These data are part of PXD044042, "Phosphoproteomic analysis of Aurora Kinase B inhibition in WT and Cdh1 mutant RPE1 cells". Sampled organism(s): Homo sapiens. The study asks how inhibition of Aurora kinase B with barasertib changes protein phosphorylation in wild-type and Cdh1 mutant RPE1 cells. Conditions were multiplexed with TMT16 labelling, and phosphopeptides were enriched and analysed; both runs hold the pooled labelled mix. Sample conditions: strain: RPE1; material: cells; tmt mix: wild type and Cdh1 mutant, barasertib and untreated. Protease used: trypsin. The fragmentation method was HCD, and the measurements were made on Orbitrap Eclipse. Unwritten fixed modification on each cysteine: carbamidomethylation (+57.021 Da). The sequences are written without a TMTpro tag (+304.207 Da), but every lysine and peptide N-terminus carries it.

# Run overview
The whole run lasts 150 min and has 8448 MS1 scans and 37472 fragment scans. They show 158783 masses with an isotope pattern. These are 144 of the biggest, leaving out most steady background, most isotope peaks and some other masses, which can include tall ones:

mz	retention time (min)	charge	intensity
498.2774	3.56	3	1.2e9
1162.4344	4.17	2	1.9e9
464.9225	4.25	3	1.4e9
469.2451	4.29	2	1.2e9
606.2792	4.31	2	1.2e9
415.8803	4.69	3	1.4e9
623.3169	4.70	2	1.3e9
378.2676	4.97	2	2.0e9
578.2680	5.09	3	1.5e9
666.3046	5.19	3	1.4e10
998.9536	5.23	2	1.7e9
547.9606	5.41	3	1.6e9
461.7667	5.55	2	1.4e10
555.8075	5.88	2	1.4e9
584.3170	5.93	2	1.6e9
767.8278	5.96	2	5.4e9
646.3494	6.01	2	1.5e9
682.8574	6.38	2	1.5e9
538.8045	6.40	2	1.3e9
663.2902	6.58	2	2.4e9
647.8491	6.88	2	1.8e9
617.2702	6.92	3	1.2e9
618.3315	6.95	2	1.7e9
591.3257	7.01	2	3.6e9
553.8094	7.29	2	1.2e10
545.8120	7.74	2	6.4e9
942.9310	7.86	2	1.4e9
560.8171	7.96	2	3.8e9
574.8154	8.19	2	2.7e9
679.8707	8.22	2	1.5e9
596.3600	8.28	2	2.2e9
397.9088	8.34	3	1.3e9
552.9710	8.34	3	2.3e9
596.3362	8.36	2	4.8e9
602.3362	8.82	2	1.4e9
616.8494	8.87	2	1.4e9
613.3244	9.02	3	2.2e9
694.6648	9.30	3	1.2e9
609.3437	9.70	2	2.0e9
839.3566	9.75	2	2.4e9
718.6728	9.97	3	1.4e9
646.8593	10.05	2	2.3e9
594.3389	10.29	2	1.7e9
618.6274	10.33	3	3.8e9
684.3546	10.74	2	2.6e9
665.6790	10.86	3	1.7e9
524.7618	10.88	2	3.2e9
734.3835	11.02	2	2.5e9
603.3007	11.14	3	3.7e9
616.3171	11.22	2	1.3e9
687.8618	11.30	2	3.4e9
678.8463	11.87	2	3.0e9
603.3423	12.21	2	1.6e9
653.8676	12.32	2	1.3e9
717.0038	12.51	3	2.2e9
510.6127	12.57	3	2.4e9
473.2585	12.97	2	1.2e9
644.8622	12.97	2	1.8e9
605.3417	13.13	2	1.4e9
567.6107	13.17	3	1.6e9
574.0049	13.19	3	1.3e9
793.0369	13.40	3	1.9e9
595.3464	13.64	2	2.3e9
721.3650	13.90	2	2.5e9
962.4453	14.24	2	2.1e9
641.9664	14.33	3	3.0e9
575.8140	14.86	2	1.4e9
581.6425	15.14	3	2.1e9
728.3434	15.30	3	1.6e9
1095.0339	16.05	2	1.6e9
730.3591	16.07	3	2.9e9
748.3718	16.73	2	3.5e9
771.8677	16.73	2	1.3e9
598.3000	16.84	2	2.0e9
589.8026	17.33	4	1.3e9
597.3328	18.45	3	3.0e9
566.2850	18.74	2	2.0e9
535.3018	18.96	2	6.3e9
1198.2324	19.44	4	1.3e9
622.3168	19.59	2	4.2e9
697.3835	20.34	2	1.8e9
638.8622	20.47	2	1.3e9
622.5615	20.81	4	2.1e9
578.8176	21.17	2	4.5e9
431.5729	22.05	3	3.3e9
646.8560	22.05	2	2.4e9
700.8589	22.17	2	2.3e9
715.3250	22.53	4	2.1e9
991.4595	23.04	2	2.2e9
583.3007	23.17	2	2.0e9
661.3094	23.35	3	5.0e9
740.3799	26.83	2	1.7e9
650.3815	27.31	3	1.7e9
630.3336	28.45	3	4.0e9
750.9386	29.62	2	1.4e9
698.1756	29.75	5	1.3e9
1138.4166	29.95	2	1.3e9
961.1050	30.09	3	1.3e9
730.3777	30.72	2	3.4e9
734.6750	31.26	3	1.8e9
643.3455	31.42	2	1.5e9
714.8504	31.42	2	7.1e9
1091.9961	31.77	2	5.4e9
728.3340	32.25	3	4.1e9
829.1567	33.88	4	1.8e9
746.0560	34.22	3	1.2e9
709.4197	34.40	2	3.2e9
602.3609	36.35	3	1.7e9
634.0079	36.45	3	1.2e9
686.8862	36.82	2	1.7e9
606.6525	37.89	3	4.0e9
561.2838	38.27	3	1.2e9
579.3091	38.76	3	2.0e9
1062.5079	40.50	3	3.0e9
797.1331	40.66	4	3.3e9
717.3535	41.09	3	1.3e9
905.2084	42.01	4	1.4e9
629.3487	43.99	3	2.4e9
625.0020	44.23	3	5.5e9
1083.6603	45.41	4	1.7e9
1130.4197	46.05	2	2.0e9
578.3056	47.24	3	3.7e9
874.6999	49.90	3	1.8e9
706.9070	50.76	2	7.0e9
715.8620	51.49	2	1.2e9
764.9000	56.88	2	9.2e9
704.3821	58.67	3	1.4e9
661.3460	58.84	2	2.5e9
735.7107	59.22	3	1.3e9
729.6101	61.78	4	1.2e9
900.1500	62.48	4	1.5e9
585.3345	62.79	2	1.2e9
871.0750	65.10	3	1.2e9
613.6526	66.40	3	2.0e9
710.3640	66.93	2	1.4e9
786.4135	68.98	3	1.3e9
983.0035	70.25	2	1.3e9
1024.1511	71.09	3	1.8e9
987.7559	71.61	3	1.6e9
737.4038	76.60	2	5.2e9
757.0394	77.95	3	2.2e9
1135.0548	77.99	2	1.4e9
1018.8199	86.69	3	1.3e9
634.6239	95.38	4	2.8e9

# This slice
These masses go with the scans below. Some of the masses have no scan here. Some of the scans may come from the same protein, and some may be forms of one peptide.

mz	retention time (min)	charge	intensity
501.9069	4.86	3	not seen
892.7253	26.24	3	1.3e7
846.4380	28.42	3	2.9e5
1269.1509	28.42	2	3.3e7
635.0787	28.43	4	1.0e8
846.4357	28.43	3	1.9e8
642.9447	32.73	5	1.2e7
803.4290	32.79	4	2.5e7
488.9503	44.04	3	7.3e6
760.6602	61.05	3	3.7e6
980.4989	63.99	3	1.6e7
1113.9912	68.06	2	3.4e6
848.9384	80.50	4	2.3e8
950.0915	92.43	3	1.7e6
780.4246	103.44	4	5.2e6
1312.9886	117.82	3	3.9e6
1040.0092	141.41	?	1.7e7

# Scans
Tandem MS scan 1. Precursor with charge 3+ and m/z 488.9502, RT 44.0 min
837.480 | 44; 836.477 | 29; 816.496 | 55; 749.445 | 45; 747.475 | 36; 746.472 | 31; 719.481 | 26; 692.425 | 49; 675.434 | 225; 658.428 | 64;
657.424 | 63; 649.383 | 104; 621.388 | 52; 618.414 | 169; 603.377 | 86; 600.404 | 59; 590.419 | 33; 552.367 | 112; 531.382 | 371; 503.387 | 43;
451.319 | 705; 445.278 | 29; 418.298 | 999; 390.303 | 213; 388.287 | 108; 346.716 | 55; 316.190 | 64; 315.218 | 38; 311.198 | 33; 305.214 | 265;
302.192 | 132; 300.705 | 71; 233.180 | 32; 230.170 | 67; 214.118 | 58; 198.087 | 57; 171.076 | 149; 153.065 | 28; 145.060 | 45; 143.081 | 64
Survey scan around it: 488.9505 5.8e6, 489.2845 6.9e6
Ion assignments: b1+ at 418.298 | y1+ at 451.319 | b2+ at 531.382 | whole tag at 305.214 | b4+ at 675.434 | a1+ at 390.303 | b3+ at 618.414 | y2+ at 552.367 | b4-H2O+ at 657.424 | b3-H2O+ at 600.404 | y4-H3PO4++ at 346.716 | y3-H3PO4+ at 621.388 | y4-H3PO4+ at 692.425 | int. SG at 145.060 | y5-H3PO4+ at 749.445 | a2+ at 503.387 | y3-H3PO4++ at 311.198 | a3+ at 590.419 | b5+ at 746.472 | y6-H3PO4+ at 836.477
Putative IDs:
1) LLSGAS[Phospho]TK [very likely]
Protein: E3 ubiquitin-protein ligase SH3RF1 (SH3RF1, Q7Z6J0)

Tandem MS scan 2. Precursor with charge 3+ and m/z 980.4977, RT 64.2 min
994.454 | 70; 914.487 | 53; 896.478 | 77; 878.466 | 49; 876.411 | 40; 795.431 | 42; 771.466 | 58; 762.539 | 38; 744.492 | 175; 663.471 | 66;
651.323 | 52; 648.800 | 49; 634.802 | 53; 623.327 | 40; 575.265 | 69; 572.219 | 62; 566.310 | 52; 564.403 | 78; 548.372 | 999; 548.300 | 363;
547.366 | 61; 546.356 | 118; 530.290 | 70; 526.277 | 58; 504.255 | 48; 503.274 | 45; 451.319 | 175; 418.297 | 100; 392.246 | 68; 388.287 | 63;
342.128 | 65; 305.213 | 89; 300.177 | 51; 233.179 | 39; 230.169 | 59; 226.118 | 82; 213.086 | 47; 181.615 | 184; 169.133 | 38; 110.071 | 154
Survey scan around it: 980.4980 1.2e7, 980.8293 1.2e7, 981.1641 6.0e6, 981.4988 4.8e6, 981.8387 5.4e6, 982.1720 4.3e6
Ion assignments: y2+ at 548.372 | b3-H3PO4+ at 548.300 | y1+ at 451.319 | y4+ at 744.492 | immonium H at 110.071 | whole tag at 305.213 | b7-H2O+ at 994.454 | b8++ at 575.265 | b1+ at 392.246 | int. PDE at 342.128 | int. PDETE at 572.219 | b8-H3PO4++ at 526.277 | b7-H3PO4+ at 914.487 | int. PPATHF at 651.323 | b9++ at 648.800 | int. PPATH at 504.255 | int. PD at 213.086
Putative IDs:
1) SSS[Phospho]PPATHFPDETEITNPVPK [toss-up]
2) SSSPPAT[Phospho]HFPDETEITNPVPK [long shot]
3) SS[Phospho]SPPATHFPDETEITNPVPK [long shot]
The peaks do not settle the modification site.
Protein: DNA topoisomerase 2-alpha (TOP2A, P11388), if the peptide is right

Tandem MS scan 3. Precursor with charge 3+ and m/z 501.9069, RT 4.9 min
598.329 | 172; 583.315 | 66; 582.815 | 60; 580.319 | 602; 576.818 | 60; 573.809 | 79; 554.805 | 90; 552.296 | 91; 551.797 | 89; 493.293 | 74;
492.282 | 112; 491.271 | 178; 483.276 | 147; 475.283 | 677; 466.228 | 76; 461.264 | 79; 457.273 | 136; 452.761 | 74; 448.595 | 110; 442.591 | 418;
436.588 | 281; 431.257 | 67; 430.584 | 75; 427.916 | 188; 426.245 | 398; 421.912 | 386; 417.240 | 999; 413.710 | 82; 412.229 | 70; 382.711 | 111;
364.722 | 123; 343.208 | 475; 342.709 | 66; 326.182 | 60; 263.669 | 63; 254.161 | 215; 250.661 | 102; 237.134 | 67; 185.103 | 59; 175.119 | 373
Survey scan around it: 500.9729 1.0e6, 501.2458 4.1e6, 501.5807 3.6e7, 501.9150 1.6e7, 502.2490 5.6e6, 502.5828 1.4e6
Ion assignments: y8-H3PO4++ at 417.240 | b2-H3PO4+ at 475.283 | y6-H3PO4+ at 580.319 | y3+ at 343.208 | y1+ at 175.119 | int. PR at 254.161 | y5-H3PO4+ at 483.276 | b4-H3PO4++ at 364.722 | b4++ at 413.710 | y8++ at 466.228 | y4-H3PO4+ at 412.229 | y3-NH3+ at 326.182
Putative IDs:
1) TS[Phospho]PRPAS[Phospho]PAR [very likely]
Protein: Histone-lysine N-methyltransferase SETD1A (SETD1A, O15047)

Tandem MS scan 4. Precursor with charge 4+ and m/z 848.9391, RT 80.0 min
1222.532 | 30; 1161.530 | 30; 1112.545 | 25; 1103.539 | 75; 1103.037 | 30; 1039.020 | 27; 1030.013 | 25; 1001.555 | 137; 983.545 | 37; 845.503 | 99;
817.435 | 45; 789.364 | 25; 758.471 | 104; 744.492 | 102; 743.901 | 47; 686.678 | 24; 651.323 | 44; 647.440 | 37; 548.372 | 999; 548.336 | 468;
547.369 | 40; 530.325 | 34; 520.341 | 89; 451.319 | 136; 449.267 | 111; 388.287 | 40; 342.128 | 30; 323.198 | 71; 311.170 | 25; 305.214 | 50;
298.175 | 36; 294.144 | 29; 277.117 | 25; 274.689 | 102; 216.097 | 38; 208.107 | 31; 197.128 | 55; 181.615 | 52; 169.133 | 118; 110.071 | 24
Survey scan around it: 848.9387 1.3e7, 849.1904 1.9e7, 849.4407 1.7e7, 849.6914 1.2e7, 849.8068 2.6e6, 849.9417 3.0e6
Ion assignments: y2+ at 548.372 | b3+ at 548.336 | b8-H3PO4+ at 1001.555 | y1+ at 451.319 | int. VP-CO at 169.133 | b2+ at 449.267 | b5+ at 758.471 | y4+ at 744.492 | y2++ at 274.689 | b6+ at 845.503 | a3+ at 520.341 | int. VP at 197.128 | whole tag at 305.214 | int. PPATHF at 651.323 | int. TN at 216.097 | y3+ at 647.440 | int. PLS at 298.175 | b3-H2O+ at 530.325 | int. PDE at 342.128 | int. NPV at 311.170 | immonium H at 110.071
Putative IDs:
1) GSVPLSSS[Phospho]PPATHFPDETEITNPVPK [toss-up]
2) GSVPLSS[Phospho]SPPATHFPDETEITNPVPK [long shot]
3) GSVPLSSSPPATHFPDETEIT[Phospho]NPVPK [long shot]
The peaks do not settle the modification site.
Protein: DNA topoisomerase 2-alpha (TOP2A, P11388), if the peptide is right

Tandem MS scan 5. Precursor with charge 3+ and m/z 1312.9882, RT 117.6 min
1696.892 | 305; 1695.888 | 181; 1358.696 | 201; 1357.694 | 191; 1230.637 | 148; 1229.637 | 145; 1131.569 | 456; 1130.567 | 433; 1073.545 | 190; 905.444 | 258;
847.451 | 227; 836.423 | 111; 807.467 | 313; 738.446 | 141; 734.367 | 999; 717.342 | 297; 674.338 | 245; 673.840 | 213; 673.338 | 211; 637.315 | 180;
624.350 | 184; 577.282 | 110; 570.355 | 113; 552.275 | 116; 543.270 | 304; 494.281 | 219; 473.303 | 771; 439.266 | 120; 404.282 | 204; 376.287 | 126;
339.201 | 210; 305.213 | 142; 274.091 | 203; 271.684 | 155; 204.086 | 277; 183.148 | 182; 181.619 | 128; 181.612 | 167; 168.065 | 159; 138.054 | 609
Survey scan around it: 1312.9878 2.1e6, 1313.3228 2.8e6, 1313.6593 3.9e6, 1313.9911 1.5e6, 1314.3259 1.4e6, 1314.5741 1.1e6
Ion assignments: y8+ at 734.367 | b2-H3PO4+ at 473.303 | y12+ isotope at 1131.569 | y12+ at 1130.567 | y18+ isotope at 1696.892 | y8-NH3+ at 717.342 | b6-H3PO4+ at 905.444 | y9+ at 847.451 | int. PLQ at 339.201 | b1+ at 404.282 | y15+ isotope at 1358.696 | y15+ at 1357.694 | y11+ at 1073.545 | y18+ at 1695.888 | y7+ at 637.315 | y13+ isotope at 1230.637 | y13+ at 1229.637 | whole tag at 305.213 | b5-H3PO4+ at 738.446 | a1+ at 376.287 | b3-H3PO4+ at 570.355 | b5+ at 836.423
Putative IDs:
1) VS[Phospho]PPAS[Phospho]PTLEVELGSAELPLQGAVGPELPPGGGHGR [very likely]
Protein: E3 ubiquitin-protein ligase SH3RF1 (SH3RF1, Q7Z6J0)

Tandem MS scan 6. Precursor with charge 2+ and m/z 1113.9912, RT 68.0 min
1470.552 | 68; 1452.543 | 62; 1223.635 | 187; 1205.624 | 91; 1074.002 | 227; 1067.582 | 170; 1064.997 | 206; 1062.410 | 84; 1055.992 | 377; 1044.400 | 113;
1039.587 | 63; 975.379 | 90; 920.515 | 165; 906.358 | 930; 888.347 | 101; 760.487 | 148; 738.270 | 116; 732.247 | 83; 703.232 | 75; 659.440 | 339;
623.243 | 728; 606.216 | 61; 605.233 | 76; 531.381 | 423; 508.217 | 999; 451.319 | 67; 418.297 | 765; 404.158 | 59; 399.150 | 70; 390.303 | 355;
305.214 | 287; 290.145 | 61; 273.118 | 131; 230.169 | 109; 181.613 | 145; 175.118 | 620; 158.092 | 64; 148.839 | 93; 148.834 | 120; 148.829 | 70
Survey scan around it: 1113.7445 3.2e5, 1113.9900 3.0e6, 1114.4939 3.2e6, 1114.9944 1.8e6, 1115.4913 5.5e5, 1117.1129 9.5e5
Ion assignments: y4+ at 508.217 | y8+ at 906.358 | b1+ at 418.297 | y5+ at 623.243 | y1+ at 175.118 | b2+ at 531.381 | a1+ at 390.303 | b3+ at 659.440 | whole tag at 305.214 | precursor-H3PO4++ at 1064.997 | b8-H3PO4+ at 1223.635 | b6+ at 1067.582 | b5+ at 920.515 | b4+ at 760.487 | y2-NH3+ at 273.118 | y6+ at 738.270 | y8-H2O+ at 888.347 | y9-H3PO4+ at 975.379 | y10-H3PO4+ at 1062.410 | y5-H2O+ at 605.233 | int. PADD at 399.150 | y13-H3PO4+ at 1470.552 | y1-NH3+ at 158.092 | a6+ at 1039.587 | y5-NH3+ at 606.216 | y2+ at 290.145 | y3-NH3+ at 404.158
Putative IDs:
1) LLQTCFSS[Phospho]PADDSMDR [very likely]
Protein: Hsp70-binding protein 1 (HSPBP1, Q9NZL4)

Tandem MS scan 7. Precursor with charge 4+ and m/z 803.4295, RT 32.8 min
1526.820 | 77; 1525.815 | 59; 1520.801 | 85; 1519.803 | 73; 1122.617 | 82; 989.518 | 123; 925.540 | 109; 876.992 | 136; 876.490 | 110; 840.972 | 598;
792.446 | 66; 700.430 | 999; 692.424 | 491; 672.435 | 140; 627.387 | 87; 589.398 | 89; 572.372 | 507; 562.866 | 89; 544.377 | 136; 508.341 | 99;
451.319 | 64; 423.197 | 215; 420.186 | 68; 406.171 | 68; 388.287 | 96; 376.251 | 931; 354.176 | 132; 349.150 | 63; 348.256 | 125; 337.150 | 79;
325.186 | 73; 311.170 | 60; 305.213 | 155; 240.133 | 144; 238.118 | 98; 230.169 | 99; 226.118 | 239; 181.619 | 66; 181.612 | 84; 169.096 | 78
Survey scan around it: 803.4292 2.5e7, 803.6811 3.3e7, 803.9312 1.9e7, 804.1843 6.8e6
Ion assignments: b4+ at 700.430 | b1+ at 376.251 | y11++ at 840.972 | b3+ at 572.372 | y4+ at 692.424 | int. QP at 226.118 | whole tag at 305.213 | int. PAA at 240.133 | a4+ at 672.435 | a3+ at 544.377 | y12++ isotope at 876.992 | int. QPQ at 354.176 | a1+ at 348.256 | y12++ at 876.490 | b6+ at 925.540 | y2+ at 508.341 | y5++ at 562.866 | y6++ at 627.387 | b8-H3PO4+ at 1122.617 | int. PA at 169.096 | int. PVQ at 325.186 | y10++ at 792.446 | y1+ at 451.319 | int. PAAA at 311.170
Putative IDs:
1) APVQPQQS[Phospho]PAAAPGGTDEKPSGK [near certain]
Protein: 26S proteasome non-ATPase regulatory subunit 2 (PSMD2, Q13200)

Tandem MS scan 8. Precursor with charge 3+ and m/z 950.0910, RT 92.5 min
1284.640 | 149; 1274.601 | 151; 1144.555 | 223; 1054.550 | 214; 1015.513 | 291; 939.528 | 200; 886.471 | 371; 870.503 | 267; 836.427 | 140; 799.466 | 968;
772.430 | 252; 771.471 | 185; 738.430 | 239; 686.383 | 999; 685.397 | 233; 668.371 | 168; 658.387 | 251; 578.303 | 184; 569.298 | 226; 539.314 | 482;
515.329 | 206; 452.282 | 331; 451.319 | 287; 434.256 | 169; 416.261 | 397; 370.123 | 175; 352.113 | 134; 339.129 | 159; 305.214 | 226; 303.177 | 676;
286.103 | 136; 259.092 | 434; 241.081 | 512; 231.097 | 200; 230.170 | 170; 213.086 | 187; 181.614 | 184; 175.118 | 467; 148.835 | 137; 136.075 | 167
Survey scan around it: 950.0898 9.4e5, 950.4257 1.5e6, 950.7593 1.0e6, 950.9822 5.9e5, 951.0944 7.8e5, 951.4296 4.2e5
Ion assignments: b3+ at 686.383 | b4+ at 799.466 | y3+ at 303.177 | int. EE-H2O at 241.081 | b2+ at 539.314 | y1+ at 175.118 | int. EE at 259.092 | y4+ at 416.261 | y9-CH4SO+ at 886.471 | b1+ at 452.282 | y10-CH4SO+ at 1015.513 | b5+ at 870.503 | y8-CH4SO+ at 772.430 | a3+ at 658.387 | y7-CH4SO+ at 685.397 | whole tag at 305.214 | y11-CH4SO+ at 1144.555 | b7-H3PO4+ at 1054.550 | y5+ at 515.329 | int. TE at 231.097 | b6-H3PO4+ at 939.528 | int. TE-H2O at 213.086 | a4+ at 771.471 | b3-H2O+ at 668.371 | b9-H3PO4+ at 1284.640 | y8+ at 836.427
Putative IDs:
1) FSFLAS[Phospho]DTEEEEENSSM[Oxidation]VLGAR [very likely]
2) FSFLASDT[Phospho]EEEEENSSM[Oxidation]VLGAR [long shot]
The peaks do not settle the modification site.
Protein: Histone-lysine N-methyltransferase SETD1A (SETD1A, O15047)

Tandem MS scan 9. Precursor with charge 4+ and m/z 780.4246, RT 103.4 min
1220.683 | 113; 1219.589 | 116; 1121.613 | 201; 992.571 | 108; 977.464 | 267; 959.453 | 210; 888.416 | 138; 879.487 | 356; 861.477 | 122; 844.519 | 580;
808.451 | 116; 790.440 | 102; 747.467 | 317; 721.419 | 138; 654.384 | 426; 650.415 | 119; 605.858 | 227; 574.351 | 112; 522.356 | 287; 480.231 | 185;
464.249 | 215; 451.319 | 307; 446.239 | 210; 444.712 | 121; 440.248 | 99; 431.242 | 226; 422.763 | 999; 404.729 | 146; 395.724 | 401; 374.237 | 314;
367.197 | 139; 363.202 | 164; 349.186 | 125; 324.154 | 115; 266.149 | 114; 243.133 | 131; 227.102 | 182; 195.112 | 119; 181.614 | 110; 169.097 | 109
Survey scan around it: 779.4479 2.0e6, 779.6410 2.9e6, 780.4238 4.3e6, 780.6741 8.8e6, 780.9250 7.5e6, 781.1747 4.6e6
Ion assignments: y5++ at 422.763 | y5+ at 844.519 | y10++ at 654.384 | b6-H3PO4+ at 879.487 | y4+ at 747.467 | y4++ at 374.237 | y1+ at 451.319 | y2+ at 522.356 | b6+ at 977.464 | y9++ at 605.858 | int. PPPAT at 464.249 | b6-H2O+ at 959.453 | b8-H3PO4+ at 1121.613 | int. PE at 227.102 | int. PPPA at 363.202 | int. PPAT at 367.197 | b5-H2O+ at 888.416 | b4-H3PO4+ at 721.419 | int. IE at 243.133 | int. PP at 195.112 | y3+ at 650.415 | b5-H3PO4+ at 808.451 | b8+ at 1219.589 | int. PEP at 324.154 | int. PAP at 266.149 | b9-H3PO4+ at 1220.683 | b3-H3PO4+ at 574.351 | int. PA at 169.097 | b7-H3PO4+ at 992.571
Putative IDs:
1) TVS[Phospho]FSAIEVVPAPEPPPATPPQAK [likely]
2) T[Phospho]VSFSAIEVVPAPEPPPATPPQAK [long shot]
The peaks do not settle the modification site.
Protein: Histone-lysine N-methyltransferase SETD1A (SETD1A, O15047)

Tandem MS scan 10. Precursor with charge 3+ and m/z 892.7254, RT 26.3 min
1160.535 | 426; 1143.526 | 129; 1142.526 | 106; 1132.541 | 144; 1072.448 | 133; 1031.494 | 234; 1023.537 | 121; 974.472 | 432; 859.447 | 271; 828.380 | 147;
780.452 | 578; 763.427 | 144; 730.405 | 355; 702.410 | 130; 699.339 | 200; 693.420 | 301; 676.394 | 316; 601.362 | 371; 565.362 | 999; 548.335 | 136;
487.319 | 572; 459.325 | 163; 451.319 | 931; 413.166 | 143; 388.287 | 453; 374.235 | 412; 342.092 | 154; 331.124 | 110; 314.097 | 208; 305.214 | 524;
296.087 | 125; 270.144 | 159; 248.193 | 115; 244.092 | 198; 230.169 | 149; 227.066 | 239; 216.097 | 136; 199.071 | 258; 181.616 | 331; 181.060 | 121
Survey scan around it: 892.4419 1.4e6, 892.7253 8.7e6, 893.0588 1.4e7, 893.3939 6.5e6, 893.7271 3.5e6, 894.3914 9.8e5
Ion assignments: no assignments
Putative IDs: unassigned

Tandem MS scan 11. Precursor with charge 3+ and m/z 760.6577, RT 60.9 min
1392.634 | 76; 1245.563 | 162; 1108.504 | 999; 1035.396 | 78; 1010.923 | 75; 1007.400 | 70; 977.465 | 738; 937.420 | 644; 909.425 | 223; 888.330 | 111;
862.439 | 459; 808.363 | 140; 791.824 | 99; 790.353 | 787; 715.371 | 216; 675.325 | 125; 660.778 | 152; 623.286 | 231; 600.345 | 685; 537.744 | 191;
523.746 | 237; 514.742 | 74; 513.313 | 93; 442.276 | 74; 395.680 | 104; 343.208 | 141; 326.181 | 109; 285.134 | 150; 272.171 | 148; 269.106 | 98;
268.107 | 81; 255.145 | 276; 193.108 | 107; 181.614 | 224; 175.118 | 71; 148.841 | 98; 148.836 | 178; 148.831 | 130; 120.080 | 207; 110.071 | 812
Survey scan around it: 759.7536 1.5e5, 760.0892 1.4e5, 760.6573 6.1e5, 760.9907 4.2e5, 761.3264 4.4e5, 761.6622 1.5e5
Ion assignments: y10+ at 1108.504 | immonium H at 110.071 | b5-H3PO4+ at 790.353 | y9+ at 977.465 | y6+ at 600.345 | b6-H3PO4+ at 937.420 | y8+ at 862.439 | y2-NH3+ at 255.145 | y11++ at 623.286 | y7+ at 715.371 | immonium F at 120.080 | b7-H3PO4++ at 537.744 | y11+ at 1245.563 | b9-H3PO4++ at 660.778 | int. FH at 285.134 | y2+ at 272.171 | y3+ at 343.208 | b4-H3PO4+ at 675.325 | b5+ at 888.330 | y3-NH3+ at 326.181 | b11-H3PO4++ at 791.824 | int. HM at 269.106 | y5+ at 513.313 | b6+ at 1035.396 | y12+ at 1392.634 | y4+ at 442.276 | y1+ at 175.118 | a6+ at 1007.400
Putative IDs:
1) GES[Phospho]DDFHMDFDSAVAPR [near certain]
Protein: DNA topoisomerase 2-alpha (TOP2A, P11388)

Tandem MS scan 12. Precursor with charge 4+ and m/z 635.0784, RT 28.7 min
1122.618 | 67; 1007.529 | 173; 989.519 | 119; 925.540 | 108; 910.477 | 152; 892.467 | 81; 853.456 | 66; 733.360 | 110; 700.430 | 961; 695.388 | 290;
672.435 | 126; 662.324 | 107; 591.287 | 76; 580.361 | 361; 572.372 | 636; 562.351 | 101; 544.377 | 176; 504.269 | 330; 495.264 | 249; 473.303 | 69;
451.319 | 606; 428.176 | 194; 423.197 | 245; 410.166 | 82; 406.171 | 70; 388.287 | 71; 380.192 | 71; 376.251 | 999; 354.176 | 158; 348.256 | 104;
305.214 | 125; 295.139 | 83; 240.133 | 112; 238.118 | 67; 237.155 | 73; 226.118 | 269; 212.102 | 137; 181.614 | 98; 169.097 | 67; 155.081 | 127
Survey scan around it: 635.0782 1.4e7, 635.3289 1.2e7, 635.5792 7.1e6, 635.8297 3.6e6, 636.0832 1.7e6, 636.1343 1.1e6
Against scan 7, the neutral mass is about 673.40 Da lighter. The peaks in common include scan 7's b1+, b3+, b4+, b6+ and y1+. Moved by the same mass, divided by the ion's charge: scan 7's y11++ to 504.269 (y7++ here).
Ion assignments: b1+ at 376.251 | b4+ at 700.430 | b3+ at 572.372 | y1+ at 451.319 | y2+ at 580.361 | y7++ at 504.269 | y3+ at 695.388 | int. QP at 226.118 | y7-H2O++ at 495.264 | int. PGGTD at 428.176 | a3+ at 544.377 | y7+ at 1007.529 | int. QPQ at 354.176 | y6+ at 910.477 | int. PGG at 212.102 | int. PG at 155.081 | a4+ at 672.435 | whole tag at 305.214 | y7-H2O+ at 989.519 | int. PAA at 240.133 | b6+ at 925.540 | a1+ at 348.256 | y2-H2O+ at 562.351 | y6-H2O+ at 892.467 | b2+ at 473.303 | b8-H3PO4+ at 1122.618 | int. PA at 169.097 | y5+ at 853.456
Putative IDs:
1) APVQPQQS[Phospho]PAAAPGGTDEK [near certain]
Protein: 26S proteasome non-ATPase regulatory subunit 2 (PSMD2, Q13200)

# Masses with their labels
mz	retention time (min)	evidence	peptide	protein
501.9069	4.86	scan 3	TS[Phospho]PRPAS[Phospho]PAR	SETD1A
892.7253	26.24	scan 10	unassigned	-
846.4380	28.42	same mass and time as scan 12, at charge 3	APVQPQQS[Phospho]PAAAPGGTDEK	PSMD2
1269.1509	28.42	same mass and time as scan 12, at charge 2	APVQPQQS[Phospho]PAAAPGGTDEK	PSMD2
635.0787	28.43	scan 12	APVQPQQS[Phospho]PAAAPGGTDEK	PSMD2
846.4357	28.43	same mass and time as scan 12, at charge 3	APVQPQQS[Phospho]PAAAPGGTDEK	PSMD2
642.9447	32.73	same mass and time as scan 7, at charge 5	APVQPQQS[Phospho]PAAAPGGTDEKPSGK	PSMD2
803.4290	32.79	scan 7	APVQPQQS[Phospho]PAAAPGGTDEKPSGK	PSMD2
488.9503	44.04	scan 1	LLSGAS[Phospho]TK	SH3RF1
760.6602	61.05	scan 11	GES[Phospho]DDFHMDFDSAVAPR	TOP2A
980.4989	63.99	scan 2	SSS[Phospho]PPATHFPDETEITNPVPK (uncertain)	TOP2A, if the peptide is right
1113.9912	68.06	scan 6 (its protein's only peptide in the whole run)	LLQTCFSS[Phospho]PADDSMDR	HSPBP1 (rests on one peptide)
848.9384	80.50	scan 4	GSVPLSSS[Phospho]PPATHFPDETEITNPVPK (uncertain)	TOP2A, if the peptide is right
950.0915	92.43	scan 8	FSFLAS[Phospho]DTEEEEENSSM[Oxidation]VLGAR (site uncertain)	SETD1A
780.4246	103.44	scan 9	TVS[Phospho]FSAIEVVPAPEPPPATPPQAK (site uncertain)	SETD1A
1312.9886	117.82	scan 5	VS[Phospho]PPAS[Phospho]PTLEVELGSAELPLQGAVGPELPPGGGHGR	SH3RF1
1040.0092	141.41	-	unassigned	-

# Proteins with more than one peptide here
- Scans 1 and 5: 2 peptides of E3 ubiquitin-protein ligase SH3RF1 (SH3RF1, Q7Z6J0). These scans cover residues 722-729 and 734-769 of its 888 residues.
- Scans 3, 8 and 9: 3 peptides of Histone-lysine N-methyltransferase SETD1A (SETD1A, O15047). These scans cover residues 458-467, 503-524 and 1167-1190 of its 1707 residues.
- Scans 7 and 12: 2 peptides of 26S proteasome non-ATPase regulatory subunit 2 (PSMD2, Q13200). These scans cover residues 9-31 of its 908 residues.